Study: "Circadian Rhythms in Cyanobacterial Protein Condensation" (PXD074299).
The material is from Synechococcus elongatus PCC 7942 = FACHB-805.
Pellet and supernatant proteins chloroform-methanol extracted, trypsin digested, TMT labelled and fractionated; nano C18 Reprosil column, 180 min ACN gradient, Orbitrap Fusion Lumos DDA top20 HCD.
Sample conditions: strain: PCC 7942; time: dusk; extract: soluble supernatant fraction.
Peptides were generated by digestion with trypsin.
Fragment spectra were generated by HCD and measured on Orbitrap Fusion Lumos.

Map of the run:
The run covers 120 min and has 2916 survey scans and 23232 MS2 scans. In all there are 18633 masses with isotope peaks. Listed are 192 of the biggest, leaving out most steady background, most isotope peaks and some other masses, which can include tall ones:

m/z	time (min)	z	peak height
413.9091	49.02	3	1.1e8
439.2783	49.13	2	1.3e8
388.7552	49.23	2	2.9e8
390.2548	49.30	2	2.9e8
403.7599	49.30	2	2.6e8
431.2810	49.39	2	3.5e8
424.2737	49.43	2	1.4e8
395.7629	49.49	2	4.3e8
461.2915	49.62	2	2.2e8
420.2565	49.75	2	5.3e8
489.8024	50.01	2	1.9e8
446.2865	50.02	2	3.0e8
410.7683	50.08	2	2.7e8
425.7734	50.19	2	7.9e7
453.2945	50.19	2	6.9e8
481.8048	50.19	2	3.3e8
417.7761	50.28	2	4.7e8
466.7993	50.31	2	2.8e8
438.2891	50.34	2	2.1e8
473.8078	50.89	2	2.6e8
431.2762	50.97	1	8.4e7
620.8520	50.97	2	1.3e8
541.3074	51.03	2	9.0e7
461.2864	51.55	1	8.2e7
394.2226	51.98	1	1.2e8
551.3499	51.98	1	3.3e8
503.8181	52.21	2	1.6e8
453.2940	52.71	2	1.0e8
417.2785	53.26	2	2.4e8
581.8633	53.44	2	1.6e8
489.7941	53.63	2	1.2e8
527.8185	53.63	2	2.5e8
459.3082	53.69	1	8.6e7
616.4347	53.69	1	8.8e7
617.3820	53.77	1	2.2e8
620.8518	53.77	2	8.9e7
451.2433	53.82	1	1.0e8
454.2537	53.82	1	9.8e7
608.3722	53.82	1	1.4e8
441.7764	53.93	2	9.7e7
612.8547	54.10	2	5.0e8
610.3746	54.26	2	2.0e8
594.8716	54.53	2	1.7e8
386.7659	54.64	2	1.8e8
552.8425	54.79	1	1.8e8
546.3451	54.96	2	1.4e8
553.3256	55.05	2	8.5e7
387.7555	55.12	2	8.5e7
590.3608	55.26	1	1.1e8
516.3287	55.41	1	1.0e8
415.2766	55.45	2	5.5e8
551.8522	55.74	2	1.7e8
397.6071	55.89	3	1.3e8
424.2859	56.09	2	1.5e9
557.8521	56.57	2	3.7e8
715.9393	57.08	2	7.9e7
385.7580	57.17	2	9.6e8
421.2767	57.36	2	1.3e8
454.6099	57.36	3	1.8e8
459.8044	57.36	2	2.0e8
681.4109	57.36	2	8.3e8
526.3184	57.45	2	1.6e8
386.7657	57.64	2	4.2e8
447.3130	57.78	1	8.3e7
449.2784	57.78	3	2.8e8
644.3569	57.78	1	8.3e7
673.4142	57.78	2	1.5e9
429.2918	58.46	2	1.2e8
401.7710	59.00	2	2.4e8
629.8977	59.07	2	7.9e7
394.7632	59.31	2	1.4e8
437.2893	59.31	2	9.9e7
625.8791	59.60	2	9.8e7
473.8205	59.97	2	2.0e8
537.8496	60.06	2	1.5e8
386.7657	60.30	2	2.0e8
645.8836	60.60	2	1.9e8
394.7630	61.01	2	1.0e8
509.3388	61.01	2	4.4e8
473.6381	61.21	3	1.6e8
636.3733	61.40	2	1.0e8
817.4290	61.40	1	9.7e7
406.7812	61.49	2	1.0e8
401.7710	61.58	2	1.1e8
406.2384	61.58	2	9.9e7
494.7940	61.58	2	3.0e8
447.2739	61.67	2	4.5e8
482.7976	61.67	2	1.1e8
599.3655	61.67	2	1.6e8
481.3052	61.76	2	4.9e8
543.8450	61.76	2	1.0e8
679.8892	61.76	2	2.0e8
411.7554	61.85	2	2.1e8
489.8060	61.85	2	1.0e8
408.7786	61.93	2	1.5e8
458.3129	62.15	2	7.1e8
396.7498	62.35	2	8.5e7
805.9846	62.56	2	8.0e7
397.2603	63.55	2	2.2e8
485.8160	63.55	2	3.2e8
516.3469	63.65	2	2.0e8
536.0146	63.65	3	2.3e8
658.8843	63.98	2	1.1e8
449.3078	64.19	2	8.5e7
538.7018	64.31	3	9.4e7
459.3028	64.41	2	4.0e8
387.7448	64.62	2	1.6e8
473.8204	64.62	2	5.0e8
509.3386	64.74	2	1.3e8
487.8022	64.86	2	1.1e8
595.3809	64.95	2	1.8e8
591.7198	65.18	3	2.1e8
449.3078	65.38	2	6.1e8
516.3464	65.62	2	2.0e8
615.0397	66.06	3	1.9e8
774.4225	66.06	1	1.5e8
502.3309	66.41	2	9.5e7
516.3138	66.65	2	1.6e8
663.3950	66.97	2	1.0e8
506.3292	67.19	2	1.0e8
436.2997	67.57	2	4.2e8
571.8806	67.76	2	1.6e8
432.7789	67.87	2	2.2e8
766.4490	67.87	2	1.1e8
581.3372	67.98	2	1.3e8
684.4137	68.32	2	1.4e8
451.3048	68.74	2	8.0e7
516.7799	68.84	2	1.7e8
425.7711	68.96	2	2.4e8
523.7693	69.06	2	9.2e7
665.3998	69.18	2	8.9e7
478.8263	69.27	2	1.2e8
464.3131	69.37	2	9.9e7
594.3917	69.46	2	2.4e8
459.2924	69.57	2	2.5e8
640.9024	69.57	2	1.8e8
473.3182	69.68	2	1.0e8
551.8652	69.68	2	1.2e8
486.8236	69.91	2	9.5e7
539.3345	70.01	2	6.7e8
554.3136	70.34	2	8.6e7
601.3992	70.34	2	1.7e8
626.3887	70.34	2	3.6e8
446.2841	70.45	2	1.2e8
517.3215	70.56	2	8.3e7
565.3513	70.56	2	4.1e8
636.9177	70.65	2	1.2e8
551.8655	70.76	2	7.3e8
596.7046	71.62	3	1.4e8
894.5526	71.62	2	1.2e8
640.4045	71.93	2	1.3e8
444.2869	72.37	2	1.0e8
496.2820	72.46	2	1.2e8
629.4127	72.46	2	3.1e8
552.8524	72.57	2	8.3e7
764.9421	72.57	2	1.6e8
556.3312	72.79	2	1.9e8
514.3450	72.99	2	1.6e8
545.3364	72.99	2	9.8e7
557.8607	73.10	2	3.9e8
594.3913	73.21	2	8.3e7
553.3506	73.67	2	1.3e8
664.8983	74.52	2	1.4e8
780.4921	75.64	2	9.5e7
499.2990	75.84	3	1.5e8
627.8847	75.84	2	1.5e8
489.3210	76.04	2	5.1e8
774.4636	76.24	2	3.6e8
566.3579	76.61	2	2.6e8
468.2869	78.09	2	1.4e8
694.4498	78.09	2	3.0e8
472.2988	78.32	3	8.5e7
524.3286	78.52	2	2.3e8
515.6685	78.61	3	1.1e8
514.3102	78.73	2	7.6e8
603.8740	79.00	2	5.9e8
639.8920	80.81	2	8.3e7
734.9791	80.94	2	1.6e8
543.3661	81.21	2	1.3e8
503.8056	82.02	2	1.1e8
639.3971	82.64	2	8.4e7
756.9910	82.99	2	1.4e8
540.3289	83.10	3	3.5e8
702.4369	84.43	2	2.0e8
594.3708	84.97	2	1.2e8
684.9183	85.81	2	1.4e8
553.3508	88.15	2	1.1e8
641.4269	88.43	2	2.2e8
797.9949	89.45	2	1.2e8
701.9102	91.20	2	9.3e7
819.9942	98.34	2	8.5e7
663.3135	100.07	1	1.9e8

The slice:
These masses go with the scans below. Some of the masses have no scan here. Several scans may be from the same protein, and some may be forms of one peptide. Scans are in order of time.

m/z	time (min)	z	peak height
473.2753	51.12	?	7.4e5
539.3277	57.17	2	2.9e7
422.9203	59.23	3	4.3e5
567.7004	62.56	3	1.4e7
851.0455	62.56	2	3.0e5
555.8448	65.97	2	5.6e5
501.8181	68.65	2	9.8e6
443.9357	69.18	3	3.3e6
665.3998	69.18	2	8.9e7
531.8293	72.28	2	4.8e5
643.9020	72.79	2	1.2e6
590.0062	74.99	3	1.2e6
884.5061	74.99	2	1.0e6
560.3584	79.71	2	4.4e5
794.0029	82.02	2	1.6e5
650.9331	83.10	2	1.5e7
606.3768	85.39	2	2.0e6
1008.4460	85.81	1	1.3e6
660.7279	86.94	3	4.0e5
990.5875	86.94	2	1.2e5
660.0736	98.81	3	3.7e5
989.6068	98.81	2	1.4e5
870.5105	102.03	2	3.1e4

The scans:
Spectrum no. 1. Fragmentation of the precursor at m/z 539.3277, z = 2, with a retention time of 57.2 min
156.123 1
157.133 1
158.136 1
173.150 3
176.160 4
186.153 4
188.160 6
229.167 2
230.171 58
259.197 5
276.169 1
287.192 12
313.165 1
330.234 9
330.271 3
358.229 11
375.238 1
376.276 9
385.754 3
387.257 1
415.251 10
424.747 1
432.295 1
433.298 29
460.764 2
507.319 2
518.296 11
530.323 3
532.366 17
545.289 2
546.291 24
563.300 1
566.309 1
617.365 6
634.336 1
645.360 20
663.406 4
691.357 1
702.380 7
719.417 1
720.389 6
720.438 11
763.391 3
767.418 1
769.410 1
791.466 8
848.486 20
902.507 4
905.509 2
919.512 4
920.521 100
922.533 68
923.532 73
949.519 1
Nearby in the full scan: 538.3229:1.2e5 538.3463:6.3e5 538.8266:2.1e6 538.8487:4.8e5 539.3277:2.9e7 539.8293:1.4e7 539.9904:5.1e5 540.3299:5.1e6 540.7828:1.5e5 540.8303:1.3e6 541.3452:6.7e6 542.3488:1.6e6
Match: [+229.1629]-GAGMVGK[+229.1629]
How sure: almost certain, 99%
From: Plastocyanin (petE, P55020)
Marked peaks: 230.171 is intact tag, 259.197 is a1, 287.192 is b1, 330.234 is a2, 358.229 is b2, 376.276 is y1, 387.257 is a3, 415.251 is b3, 433.298 is y2, 518.296 is a4, 530.323 is prec-H2O++, 532.366 is y3, 546.291 is b4, 617.365 is a5, 645.360 is b5, 663.406 is y4, 702.380 is b6, 791.466 is y6

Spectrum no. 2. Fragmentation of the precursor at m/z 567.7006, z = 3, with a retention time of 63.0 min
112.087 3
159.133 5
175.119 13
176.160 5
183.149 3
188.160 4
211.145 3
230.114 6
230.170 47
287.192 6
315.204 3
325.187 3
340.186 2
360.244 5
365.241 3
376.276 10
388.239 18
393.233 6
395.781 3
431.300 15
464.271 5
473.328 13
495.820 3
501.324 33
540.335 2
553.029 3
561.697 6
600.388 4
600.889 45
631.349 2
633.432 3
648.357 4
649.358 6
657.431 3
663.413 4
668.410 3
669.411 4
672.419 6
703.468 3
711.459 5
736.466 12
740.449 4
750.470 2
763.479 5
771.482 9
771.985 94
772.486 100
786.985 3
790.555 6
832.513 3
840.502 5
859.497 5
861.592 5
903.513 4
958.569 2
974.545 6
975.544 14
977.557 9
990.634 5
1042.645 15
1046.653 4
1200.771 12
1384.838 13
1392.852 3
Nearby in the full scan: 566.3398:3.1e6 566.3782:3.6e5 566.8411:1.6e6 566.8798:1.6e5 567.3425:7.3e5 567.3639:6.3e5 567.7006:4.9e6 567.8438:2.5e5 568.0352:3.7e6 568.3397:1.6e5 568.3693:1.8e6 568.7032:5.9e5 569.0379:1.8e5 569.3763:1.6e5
Match: [+229.1629]-GTIPLEAGK[+229.1629]K[+229.1629]
How sure: almost certain, 99%
From: Photosystem II extrinsic protein O (psbO, P11472)
Marked peaks: 230.170 is intact tag, 287.192 is b1, 340.186 is int. PLE, 360.244 is a2, 376.276 is y1, 388.239 is b2, 395.781 is y3++, 431.300 is y4++, 473.328 is a3, 495.820 is y5++, 501.324 is b3, 561.697 is prec-H2O+++, 600.889 is y7++, 657.431 is y8++, 663.413 is b9++, 711.459 is b5, 790.555 is y3, 840.502 is b6, 861.592 is y4, 990.634 is y5, 1200.771 is y7

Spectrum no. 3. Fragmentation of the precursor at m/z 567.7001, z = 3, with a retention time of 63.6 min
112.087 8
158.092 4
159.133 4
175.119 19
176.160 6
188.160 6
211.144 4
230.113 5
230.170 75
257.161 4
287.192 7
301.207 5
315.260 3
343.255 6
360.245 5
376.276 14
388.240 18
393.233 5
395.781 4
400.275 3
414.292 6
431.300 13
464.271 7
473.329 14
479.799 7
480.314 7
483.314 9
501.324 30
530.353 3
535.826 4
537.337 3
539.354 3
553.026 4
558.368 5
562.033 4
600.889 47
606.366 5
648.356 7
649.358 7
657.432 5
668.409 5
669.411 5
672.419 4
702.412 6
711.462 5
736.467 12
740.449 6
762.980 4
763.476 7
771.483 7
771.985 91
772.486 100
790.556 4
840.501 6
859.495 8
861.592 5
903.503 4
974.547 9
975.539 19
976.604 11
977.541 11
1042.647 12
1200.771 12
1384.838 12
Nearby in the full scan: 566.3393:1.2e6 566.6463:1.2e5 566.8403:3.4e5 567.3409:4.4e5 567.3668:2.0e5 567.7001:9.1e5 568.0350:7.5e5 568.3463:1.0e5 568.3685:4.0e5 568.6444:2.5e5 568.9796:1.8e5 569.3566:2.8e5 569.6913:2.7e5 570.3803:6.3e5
Same precursor as scan 2. Recurring here: that scan's y1, y3, y3++, y4, y4++, y7, y7++ and y8++.
Match: [+229.1629]-GTIPLEAGK[+229.1629]K[+229.1629]
How sure: almost certain, 99%
From: Photosystem II extrinsic protein O (psbO, P11472)
Marked peaks: 230.170 is intact tag, 287.192 is b1, 360.245 is a2, 376.276 is y1, 388.240 is b2, 395.781 is y3++, 431.300 is y4++, 473.329 is a3, 483.314 is b3-H2O, 501.324 is b3, 600.889 is y7++, 657.432 is y8++, 711.462 is b5, 790.556 is y3, 840.501 is b6, 861.592 is y4, 1200.771 is y7

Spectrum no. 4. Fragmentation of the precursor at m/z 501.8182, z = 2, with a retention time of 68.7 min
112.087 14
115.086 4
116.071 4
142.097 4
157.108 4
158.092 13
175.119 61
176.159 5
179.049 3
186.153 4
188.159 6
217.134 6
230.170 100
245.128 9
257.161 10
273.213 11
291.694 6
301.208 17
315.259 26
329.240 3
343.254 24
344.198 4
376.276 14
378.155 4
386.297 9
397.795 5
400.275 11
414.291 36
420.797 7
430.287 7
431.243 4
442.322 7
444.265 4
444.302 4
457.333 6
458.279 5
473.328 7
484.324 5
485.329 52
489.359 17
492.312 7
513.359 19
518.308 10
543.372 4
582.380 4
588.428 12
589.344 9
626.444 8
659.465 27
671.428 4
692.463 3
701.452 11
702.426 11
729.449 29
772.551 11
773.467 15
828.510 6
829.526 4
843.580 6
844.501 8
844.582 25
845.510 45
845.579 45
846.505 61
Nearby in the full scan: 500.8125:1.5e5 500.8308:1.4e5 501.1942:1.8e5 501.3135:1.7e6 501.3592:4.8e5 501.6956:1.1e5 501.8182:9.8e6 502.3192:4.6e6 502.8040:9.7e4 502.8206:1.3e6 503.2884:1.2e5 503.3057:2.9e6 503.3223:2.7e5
Match: [+229.1629]-AIAPFVR
How sure: almost certain, 99%
From: Uncharacterized protein (Synpcc7942_1321, Q31NL8)
Marked peaks: 112.087 is imm(R-NH3), 157.108 is y1-H2O, 158.092 is y1-NH3, 175.119 is y1, 230.170 is intact tag, 257.161 is y2-NH3, 273.213 is a1, 301.208 is b1, 344.198 is int. PFV, 386.297 is a2, 414.291 is b2, 457.333 is a3, 485.329 is b3, 518.308 is y4, 582.380 is b4, 589.344 is y5, 701.452 is a5, 702.426 is y6, 729.449 is b5, 828.510 is b6, 829.526 is b6 M+1

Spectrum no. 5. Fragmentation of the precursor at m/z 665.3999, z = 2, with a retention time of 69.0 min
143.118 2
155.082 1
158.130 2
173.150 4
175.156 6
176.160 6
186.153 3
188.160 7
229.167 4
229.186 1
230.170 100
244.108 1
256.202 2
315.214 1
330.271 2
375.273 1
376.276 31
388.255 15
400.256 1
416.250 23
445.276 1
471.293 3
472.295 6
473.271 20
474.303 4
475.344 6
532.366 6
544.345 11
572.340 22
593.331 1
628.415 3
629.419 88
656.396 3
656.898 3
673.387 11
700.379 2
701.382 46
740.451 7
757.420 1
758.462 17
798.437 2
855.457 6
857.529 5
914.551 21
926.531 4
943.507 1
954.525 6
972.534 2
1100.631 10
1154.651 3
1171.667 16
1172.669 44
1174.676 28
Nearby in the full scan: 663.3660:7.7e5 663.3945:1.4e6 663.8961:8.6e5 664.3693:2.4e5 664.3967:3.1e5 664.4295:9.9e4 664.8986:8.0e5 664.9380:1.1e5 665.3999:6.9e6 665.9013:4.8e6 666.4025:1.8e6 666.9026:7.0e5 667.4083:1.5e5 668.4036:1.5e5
Match: [+229.1629]-WGVEPGVK[+229.1629]
How sure: almost certain, 99%
From: Large ribosomal subunit protein uL4 (rplD, Q31L08)
Marked peaks: 155.082 is int. PG, 230.170 is intact tag, 315.214 is y4++, 376.276 is y1, 388.255 is a1, 416.250 is b1, 445.276 is a2, 473.271 is b2, 475.344 is y2, 532.366 is y3, 544.345 is a3, 572.340 is b3, 629.419 is y4, 656.396 is prec-H2O++, 656.898 is prec-H2O++ M+1, 673.387 is a4, 701.382 is b4, 740.451 is y5-H2O, 758.462 is y5, 798.437 is b5, 855.457 is b6, 857.529 is y6, 914.551 is y7, 926.531 is a7, 954.525 is b7

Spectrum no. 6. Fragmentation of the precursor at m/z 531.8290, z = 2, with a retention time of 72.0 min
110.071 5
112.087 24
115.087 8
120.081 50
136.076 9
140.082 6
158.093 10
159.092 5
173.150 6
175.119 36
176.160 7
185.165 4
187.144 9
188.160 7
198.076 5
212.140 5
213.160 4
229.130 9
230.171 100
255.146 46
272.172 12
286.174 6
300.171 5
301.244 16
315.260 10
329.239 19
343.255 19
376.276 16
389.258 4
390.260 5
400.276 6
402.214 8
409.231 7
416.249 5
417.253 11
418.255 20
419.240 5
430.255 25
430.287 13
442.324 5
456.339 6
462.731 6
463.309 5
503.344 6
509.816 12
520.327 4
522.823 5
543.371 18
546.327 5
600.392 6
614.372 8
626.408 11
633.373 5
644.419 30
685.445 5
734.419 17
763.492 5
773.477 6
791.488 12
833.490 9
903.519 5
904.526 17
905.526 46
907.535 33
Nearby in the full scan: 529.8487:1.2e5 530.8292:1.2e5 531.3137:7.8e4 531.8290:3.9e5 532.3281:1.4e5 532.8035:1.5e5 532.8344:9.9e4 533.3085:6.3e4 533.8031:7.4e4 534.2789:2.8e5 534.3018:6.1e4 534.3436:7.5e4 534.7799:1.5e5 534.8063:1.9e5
Match: [+229.1629]-VTLTFPR
How sure: almost certain, 99%
From: Iron-sulfur cluster binding protein (Synpcc7942_2129, Q31LB0)
Marked peaks: 112.087 is imm(R-NH3), 120.081 is imm(F), 158.093 is y1-NH3, 175.119 is y1, 230.171 is intact tag, 255.146 is y2-NH3, 272.172 is y2, 301.244 is a1, 329.239 is b1, 402.214 is y3-NH3, 419.240 is y3, 430.287 is b2, 522.823 is prec-H2O++, 543.371 is b3, 626.408 is b4-H2O, 633.373 is y5, 644.419 is b4, 734.419 is y6, 763.492 is a5, 773.477 is b5-H2O, 791.488 is b5

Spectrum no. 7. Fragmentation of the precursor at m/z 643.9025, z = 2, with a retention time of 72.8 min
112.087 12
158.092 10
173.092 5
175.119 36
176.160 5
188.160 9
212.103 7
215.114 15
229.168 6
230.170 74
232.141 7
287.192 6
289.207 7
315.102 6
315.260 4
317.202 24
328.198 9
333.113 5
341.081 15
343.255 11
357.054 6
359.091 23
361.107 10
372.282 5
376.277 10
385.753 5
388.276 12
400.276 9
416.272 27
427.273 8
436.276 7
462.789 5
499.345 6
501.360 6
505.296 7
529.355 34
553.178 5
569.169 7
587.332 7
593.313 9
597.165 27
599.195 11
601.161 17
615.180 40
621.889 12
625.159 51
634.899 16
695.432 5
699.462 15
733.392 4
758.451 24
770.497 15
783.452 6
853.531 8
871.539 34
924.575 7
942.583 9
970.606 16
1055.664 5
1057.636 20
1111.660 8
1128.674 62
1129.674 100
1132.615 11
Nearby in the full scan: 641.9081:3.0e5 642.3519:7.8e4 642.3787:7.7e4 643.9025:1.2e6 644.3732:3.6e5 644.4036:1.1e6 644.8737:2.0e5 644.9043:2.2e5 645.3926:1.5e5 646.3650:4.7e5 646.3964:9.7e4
Match: [+229.1629]-SVLLGATALGR
How sure: almost certain, 99%
From: proton-translocating NAD(P)(+) transhydrogenase (Synpcc7942_1612, Q31MS7)
Marked peaks: 112.087 is imm(R-NH3), 158.092 is y1-NH3, 175.119 is y1, 215.114 is y2-NH3, 230.170 is intact tag, 232.141 is y2, 289.207 is a1, 317.202 is b1, 328.198 is y3-NH3, 388.276 is a2, 416.272 is b2, 436.276 is y9++, 501.360 is a3, 529.355 is b3, 634.899 is prec-H2O++, 699.462 is b5, 758.451 is y8, 770.497 is b6, 853.531 is b7-H2O, 871.539 is b7, 924.575 is b8-H2O, 942.583 is b8, 970.606 is y10, 1055.664 is b9

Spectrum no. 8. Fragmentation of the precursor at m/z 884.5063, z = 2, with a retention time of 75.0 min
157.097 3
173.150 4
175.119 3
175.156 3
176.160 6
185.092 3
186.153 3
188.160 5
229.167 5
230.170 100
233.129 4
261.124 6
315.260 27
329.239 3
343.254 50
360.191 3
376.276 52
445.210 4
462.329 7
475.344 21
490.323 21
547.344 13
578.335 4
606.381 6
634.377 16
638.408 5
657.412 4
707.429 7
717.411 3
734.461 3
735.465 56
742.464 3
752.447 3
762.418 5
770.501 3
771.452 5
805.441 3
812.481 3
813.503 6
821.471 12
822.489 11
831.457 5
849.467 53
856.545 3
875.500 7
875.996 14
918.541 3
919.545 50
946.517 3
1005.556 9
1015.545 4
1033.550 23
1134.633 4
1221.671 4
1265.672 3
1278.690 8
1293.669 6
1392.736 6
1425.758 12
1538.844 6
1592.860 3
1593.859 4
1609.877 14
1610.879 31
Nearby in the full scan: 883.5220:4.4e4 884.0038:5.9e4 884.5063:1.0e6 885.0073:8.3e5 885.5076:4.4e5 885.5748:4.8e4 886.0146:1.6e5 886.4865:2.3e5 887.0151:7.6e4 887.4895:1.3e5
Match: [+229.1629]-LFGSTNPSPYVK[+229.1629]
How sure: almost certain, 99%
From: Uncharacterized protein SEC0006 (SEC0006, Q8KPV2)
Marked peaks: 157.097 is int. PS-CO, 185.092 is int. PS, 230.170 is intact tag, 233.129 is int. PY-CO, 261.124 is int. PY, 315.260 is a1, 343.254 is b1, 360.191 is int. PYV, 376.276 is y1, 445.210 is int. PSPY, 462.329 is a2, 475.344 is y2, 490.323 is b2, 547.344 is b3, 606.381 is a4, 634.377 is b4, 638.408 is y3, 717.411 is b5-H2O, 735.465 is y4, 821.471 is a6, 822.489 is y5, 831.457 is b6-H2O, 849.467 is b6, 875.500 is prec-H2O++, 875.996 is prec-NH3++, 919.545 is y6, 946.517 is b7, 1005.556 is a8, 1015.545 is b8-H2O, 1033.550 is b8, 1134.633 is y8, 1221.671 is y9, 1265.672 is a10, 1278.690 is y10, 1293.669 is b10, 1392.736 is b11, 1425.758 is y11

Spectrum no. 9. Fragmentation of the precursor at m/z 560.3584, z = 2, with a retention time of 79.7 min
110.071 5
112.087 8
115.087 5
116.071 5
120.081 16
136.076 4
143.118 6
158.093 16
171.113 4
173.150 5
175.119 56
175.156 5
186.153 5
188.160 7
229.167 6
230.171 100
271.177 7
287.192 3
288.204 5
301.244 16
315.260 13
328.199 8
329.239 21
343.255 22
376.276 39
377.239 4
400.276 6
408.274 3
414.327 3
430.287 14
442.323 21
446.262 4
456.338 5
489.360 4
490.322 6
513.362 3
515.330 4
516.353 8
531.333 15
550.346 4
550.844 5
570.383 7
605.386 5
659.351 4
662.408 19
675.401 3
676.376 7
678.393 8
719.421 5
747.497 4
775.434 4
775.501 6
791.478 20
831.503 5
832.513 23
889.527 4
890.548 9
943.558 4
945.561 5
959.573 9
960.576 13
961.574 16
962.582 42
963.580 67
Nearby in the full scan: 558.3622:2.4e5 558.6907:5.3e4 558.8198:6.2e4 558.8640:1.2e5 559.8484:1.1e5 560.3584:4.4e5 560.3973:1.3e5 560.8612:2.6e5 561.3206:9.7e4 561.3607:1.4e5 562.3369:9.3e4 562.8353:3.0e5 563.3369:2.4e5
Match: [+229.1629]-VLYGLGIR
How sure: almost certain, 99%
From: DNA ligase (ligA, Q31RL0)
Marked peaks: 112.087 is imm(R-NH3), 136.076 is imm(Y), 158.093 is y1-NH3, 175.119 is y1, 230.171 is intact tag, 271.177 is y2-NH3, 288.204 is y2, 301.244 is a1, 328.199 is y3-NH3, 329.239 is b1, 414.327 is a2, 442.323 is b2, 515.330 is y5, 605.386 is b3, 662.408 is b4, 678.393 is y6, 791.478 is y7, 832.513 is b6

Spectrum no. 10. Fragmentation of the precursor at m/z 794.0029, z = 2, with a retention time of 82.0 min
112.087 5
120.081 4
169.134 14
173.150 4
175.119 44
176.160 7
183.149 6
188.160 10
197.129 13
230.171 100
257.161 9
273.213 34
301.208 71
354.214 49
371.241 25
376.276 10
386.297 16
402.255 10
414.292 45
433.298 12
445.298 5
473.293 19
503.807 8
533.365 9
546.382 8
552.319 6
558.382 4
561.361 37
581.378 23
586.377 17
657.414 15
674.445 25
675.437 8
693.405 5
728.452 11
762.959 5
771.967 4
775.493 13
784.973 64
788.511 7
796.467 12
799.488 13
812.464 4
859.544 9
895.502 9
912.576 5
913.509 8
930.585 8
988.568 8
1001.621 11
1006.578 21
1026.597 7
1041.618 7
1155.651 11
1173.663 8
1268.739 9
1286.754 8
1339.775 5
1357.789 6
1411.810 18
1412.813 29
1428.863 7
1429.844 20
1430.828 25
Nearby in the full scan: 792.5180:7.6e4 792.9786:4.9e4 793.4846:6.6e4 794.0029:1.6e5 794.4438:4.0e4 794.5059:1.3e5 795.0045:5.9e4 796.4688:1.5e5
Match: [+229.1629]-ATAIAAAIELGK[+229.1629]
How sure: highly likely, 90%
From: DNA repair protein RadC (Synpcc7942_1227, Q31NW2)
Marked peaks: 230.171 is intact tag, 273.213 is a1, 301.208 is b1, 376.276 is y1, 402.255 is b2, 433.298 is y2, 445.298 is a3, 473.293 is b3, 546.382 is y3, 558.382 is a4, 586.377 is b4, 657.414 is b5, 728.452 is b6, 788.511 is y5, 799.488 is b7, 859.544 is y6, 912.576 is b8, 930.585 is y7, 1001.621 is y8, 1041.618 is b9

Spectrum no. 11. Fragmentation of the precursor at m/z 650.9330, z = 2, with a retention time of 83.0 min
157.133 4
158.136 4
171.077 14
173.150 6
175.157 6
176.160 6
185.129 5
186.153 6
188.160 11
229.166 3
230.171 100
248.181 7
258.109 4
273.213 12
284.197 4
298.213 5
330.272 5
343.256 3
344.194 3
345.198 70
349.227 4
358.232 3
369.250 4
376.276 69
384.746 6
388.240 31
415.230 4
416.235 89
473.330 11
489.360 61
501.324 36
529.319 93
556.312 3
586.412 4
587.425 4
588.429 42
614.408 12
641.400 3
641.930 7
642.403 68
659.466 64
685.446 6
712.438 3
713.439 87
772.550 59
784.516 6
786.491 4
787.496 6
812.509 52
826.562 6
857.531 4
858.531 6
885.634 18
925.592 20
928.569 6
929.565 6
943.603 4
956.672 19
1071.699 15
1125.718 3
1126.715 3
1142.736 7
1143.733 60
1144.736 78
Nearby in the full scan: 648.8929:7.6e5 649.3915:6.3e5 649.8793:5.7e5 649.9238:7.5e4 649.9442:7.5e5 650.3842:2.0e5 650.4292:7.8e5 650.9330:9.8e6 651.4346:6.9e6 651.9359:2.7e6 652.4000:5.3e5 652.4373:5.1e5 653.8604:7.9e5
Match: [+229.1629]-DAILAVLK[+229.1629]
How sure: almost certain, 99%
From: SAM-dependent methyltransferase (Synpcc7942_2435, Q31KF4)
Marked peaks: 157.133 is int. AI-CO, 185.129 is int. AI, 230.171 is intact tag, 284.197 is int. LAV, 298.213 is int. AIL, 345.198 is b1, 369.250 is int. AILA, 376.276 is y1, 388.240 is a2, 416.235 is b2, 489.360 is y2, 501.324 is a3, 529.319 is b3, 588.429 is y3, 614.408 is a4, 641.930 is prec-H2O++, 642.403 is b4, 659.466 is y4, 685.446 is a5, 713.439 is b5, 772.550 is y5, 784.516 is a6, 812.509 is b6, 885.634 is y6, 925.592 is b7, 956.672 is y7

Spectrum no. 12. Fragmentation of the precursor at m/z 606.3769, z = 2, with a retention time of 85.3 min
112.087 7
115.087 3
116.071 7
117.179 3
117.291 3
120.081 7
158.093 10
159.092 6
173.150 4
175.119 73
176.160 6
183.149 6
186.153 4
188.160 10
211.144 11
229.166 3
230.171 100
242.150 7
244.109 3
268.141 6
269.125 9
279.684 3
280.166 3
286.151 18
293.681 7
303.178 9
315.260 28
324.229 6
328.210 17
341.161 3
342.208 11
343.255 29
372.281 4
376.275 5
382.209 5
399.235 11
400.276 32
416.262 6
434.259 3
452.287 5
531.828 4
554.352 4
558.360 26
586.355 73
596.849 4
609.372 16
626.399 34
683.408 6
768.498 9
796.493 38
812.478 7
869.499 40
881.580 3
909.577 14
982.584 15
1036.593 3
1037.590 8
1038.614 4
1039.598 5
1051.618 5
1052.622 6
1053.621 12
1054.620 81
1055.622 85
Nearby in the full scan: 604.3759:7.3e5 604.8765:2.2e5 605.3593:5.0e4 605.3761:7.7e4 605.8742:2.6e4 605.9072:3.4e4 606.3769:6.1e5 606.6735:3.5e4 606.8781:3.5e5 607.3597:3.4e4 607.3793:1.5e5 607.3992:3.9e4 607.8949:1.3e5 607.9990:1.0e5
Match: [+229.1629]-LGWPLLQR
How sure: almost certain, 99%
From: Exodeoxyribonuclease 7 large subunit (xseA, Q31RB9)
Marked peaks: 112.087 is imm(R-NH3), 158.093 is y1-NH3, 159.092 is imm(W), 175.119 is y1, 183.149 is int. PL-CO, 211.144 is int. PL, 230.171 is intact tag, 242.150 is int. LQ, 244.109 is int. GW, 286.151 is y2-NH3, 303.178 is y2, 315.260 is a1, 324.229 is int. PLL, 341.161 is int. GWP, 343.255 is b1, 372.281 is a2, 399.235 is y3-NH3, 400.276 is b2, 416.262 is y3, 452.287 is int. PLLQ, 558.360 is a3, 586.355 is b3, 609.372 is y5-NH3, 626.399 is y5, 683.408 is b4, 768.498 is a5, 796.493 is b5, 812.478 is y6, 869.499 is y7, 881.580 is a6, 909.577 is b6

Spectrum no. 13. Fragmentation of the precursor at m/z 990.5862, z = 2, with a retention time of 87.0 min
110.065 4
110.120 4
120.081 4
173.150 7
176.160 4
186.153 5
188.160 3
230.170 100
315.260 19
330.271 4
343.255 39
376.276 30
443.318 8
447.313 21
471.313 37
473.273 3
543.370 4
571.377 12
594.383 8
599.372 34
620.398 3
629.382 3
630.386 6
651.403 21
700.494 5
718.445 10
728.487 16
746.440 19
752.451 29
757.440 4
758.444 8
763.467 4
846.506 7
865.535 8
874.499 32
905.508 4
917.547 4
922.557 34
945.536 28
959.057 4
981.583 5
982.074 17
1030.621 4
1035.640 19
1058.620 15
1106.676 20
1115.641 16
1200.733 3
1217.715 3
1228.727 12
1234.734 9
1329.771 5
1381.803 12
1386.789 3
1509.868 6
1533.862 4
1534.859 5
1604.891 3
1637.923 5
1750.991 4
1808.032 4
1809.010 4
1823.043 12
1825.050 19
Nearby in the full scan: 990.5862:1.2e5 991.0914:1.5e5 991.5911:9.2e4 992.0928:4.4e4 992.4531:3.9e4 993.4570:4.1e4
Match: [+229.1629]-LQQFQALGITGFAK[+229.1629]
How sure: almost certain, 99%
From: SPOR domain-containing protein (Synpcc7942_1508, Q31N31)
Marked peaks: 120.081 is imm(F), 230.170 is intact tag, 315.260 is a1, 343.255 is b1, 376.276 is y1, 443.318 is a2, 447.313 is y2, 471.313 is b2, 571.377 is a3, 594.383 is y3, 599.372 is b3, 651.403 is y4, 718.445 is a4, 746.440 is b4, 752.451 is y5, 846.506 is a5, 865.535 is y6, 874.499 is b5, 917.547 is a6, 922.557 is y7, 945.536 is b6, 981.583 is prec-H2O++, 982.074 is prec-NH3++, 1030.621 is a7, 1035.640 is y8, 1058.620 is b7, 1106.676 is y9, 1115.641 is b8, 1200.733 is a9, 1217.715 is y10-NH3, 1228.727 is b9, 1234.734 is y10, 1329.771 is b10, 1381.803 is y11, 1386.789 is b11, 1509.868 is y12, 1533.862 is b12, 1534.859 is b12 M+1, 1604.891 is b13, 1637.923 is y13

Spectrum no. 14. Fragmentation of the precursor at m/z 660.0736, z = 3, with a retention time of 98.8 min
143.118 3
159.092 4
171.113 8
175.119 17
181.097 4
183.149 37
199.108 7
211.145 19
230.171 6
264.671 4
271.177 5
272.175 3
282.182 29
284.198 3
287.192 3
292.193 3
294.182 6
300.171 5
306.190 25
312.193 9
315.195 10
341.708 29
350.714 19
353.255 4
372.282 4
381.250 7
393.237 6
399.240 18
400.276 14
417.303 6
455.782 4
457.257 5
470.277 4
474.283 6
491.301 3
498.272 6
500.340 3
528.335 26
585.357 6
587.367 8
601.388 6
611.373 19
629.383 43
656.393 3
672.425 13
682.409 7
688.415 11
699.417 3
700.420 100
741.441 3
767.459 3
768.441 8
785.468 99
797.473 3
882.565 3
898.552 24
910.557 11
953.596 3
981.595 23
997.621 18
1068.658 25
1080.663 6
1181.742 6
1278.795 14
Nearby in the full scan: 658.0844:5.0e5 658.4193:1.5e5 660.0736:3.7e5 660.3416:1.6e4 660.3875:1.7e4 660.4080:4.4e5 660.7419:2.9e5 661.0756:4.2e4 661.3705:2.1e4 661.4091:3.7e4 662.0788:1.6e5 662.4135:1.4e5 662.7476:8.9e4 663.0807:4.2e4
Match: [+229.1629]-GLQTAPIAVLPTLWLR
How sure: almost certain, 99%
From: Uncharacterized protein SEC0006 (SEC0006, Q8KPV2)
Marked peaks: 143.118 is int. AV-CO, 159.092 is imm(W), 171.113 is int. AV, 175.119 is y1, 181.097 is int. PT-H2O, 183.149 is int. PI-CO, 199.108 is int. PT, 211.145 is int. PI, 230.171 is intact tag, 271.177 is y2-NH3, 272.175 is int. LW-CO, 282.182 is int. API, 284.198 is int. IAV, 287.192 is b1, 294.182 is int. LPT-H2O, 300.171 is int. LW, 312.193 is int. LPT, 372.282 is a2, 381.250 is int. PIAV, 393.237 is y6++, 400.276 is b2, 457.257 is y3-NH3, 474.283 is y3, 498.272 is int. PTLW, 500.340 is a3, 528.335 is b3, 587.367 is y4, 601.388 is a4, 611.373 is b4-H2O, 629.383 is b4, 672.425 is a5, 682.409 is b5-H2O, 688.415 is y5, 700.420 is b5, 767.459 is y6-H2O, 768.441 is y6-NH3, 785.468 is y6, 797.473 is b6, 882.565 is a7, 898.552 is y7, 910.557 is b7, 953.596 is a8, 981.595 is b8, 997.621 is y8, 1068.658 is y9, 1080.663 is b9, 1181.742 is y10, 1278.795 is y11

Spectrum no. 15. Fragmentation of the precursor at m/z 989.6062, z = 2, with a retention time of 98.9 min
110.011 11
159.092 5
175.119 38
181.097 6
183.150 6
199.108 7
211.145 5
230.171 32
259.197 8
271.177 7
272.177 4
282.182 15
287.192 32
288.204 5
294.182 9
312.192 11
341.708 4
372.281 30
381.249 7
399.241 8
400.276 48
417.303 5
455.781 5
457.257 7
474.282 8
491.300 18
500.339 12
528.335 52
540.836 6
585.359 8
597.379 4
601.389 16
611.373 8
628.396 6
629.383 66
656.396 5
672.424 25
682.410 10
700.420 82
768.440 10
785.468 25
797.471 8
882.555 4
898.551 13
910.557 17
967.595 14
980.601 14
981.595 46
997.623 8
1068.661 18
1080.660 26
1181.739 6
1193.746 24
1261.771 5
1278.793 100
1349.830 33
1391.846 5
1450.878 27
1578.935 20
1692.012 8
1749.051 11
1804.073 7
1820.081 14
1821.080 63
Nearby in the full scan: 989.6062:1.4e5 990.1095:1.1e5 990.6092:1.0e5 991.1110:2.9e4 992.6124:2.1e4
Same neutral mass as scan 14, in a different charge state and at about the same time. The peaks in common include scan 14's y1, y3, y6, y7, y8, y9, y10 and y11.
Match: [+229.1629]-GLQTAPIAVLPTLWLR
How sure: almost certain, 99%
From: Uncharacterized protein SEC0006 (SEC0006, Q8KPV2)
Marked peaks: 159.092 is imm(W), 175.119 is y1, 181.097 is int. PT-H2O, 183.150 is int. PI-CO, 199.108 is int. PT, 211.145 is int. PI, 230.171 is intact tag, 259.197 is a1, 271.177 is y2-NH3, 282.182 is int. API, 287.192 is b1, 288.204 is y2, 294.182 is int. LPT-H2O, 312.192 is int. LPT, 372.281 is a2, 381.249 is int. PIAV, 400.276 is b2, 457.257 is y3-NH3, 474.282 is y3, 500.339 is a3, 528.335 is b3, 601.389 is a4, 611.373 is b4-H2O, 629.383 is b4, 672.424 is a5, 682.410 is b5-H2O, 700.420 is b5, 768.440 is y6-NH3, 785.468 is y6, 797.471 is b6, 882.555 is a7, 898.551 is y7, 910.557 is b7, 980.601 is prec-H2O++, 981.595 is b8, 997.623 is y8, 1068.661 is y9, 1080.660 is b9, 1181.739 is y10, 1193.746 is b10, 1261.771 is y11-NH3, 1278.793 is y11, 1349.830 is y12, 1391.846 is b12, 1450.878 is y13, 1578.935 is y14, 1692.012 is y15

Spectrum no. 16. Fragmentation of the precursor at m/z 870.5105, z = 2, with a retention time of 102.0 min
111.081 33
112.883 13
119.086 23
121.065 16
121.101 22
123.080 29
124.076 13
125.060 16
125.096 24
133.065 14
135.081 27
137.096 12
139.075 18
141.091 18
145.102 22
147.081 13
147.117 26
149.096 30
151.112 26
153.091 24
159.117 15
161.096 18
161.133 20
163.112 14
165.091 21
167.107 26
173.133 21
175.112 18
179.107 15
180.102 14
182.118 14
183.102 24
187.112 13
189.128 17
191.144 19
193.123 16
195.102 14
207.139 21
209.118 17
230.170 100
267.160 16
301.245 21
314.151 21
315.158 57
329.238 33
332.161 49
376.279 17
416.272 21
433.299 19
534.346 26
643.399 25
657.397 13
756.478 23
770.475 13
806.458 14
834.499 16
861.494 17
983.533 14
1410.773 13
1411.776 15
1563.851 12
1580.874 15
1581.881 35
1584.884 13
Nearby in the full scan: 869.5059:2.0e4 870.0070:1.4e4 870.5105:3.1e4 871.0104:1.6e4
Match: not identified

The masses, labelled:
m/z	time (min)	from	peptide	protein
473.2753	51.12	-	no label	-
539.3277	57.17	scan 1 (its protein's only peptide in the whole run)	[+229.1629]-GAGMVGK[+229.1629]	petE (rests on one peptide)
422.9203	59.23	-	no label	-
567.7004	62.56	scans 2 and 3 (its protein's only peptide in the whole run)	[+229.1629]-GTIPLEAGK[+229.1629]K[+229.1629]	psbO (rests on one peptide)
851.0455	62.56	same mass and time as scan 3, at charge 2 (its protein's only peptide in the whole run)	[+229.1629]-GTIPLEAGK[+229.1629]K[+229.1629]	psbO (rests on one peptide)
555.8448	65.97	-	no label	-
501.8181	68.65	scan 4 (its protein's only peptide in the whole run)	[+229.1629]-AIAPFVR	Uncharacterized protein (Q31NL8) (rests on one peptide)
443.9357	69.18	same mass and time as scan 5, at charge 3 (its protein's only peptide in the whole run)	[+229.1629]-WGVEPGVK[+229.1629]	rplD (rests on one peptide)
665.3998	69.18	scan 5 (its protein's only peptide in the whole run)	[+229.1629]-WGVEPGVK[+229.1629]	rplD (rests on one peptide)
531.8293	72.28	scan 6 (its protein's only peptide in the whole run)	[+229.1629]-VTLTFPR	Iron-sulfur cluster binding protein (Q31LB0) (rests on one peptide)
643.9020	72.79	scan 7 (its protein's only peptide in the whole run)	[+229.1629]-SVLLGATALGR	proton-translocating NAD(P)(+) transhydrogenase (Q31MS7) (rests on one peptide)
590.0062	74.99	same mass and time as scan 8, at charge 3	[+229.1629]-LFGSTNPSPYVK[+229.1629]	Uncharacterized protein SEC0006 (Q8KPV2)
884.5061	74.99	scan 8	[+229.1629]-LFGSTNPSPYVK[+229.1629]	Uncharacterized protein SEC0006 (Q8KPV2)
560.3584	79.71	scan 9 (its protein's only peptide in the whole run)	[+229.1629]-VLYGLGIR	ligA (rests on one peptide)
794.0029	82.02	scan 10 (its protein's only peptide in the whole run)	[+229.1629]-ATAIAAAIELGK[+229.1629]	DNA repair protein RadC (Q31NW2) (rests on one peptide)
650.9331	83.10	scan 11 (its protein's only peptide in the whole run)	[+229.1629]-DAILAVLK[+229.1629]	SAM-dependent methyltransferase (Q31KF4) (rests on one peptide)
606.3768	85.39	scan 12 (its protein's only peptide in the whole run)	[+229.1629]-LGWPLLQR	xseA (rests on one peptide)
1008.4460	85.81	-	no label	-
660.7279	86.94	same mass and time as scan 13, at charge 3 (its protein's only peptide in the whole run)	[+229.1629]-LQQFQALGITGFAK[+229.1629]	SPOR domain-containing protein (Q31N31) (rests on one peptide)
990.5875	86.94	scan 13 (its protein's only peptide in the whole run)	[+229.1629]-LQQFQALGITGFAK[+229.1629]	SPOR domain-containing protein (Q31N31) (rests on one peptide)
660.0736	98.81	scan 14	[+229.1629]-GLQTAPIAVLPTLWLR	Uncharacterized protein SEC0006 (Q8KPV2)
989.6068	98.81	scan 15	[+229.1629]-GLQTAPIAVLPTLWLR	Uncharacterized protein SEC0006 (Q8KPV2)
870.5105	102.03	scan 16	no label	-

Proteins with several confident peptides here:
- Scans 8, 14 and 15: 2 peptides of Uncharacterized protein SEC0006 (SEC0006, Q8KPV2). These scans cover residues 209-224 and 282-293 of its 893 residues.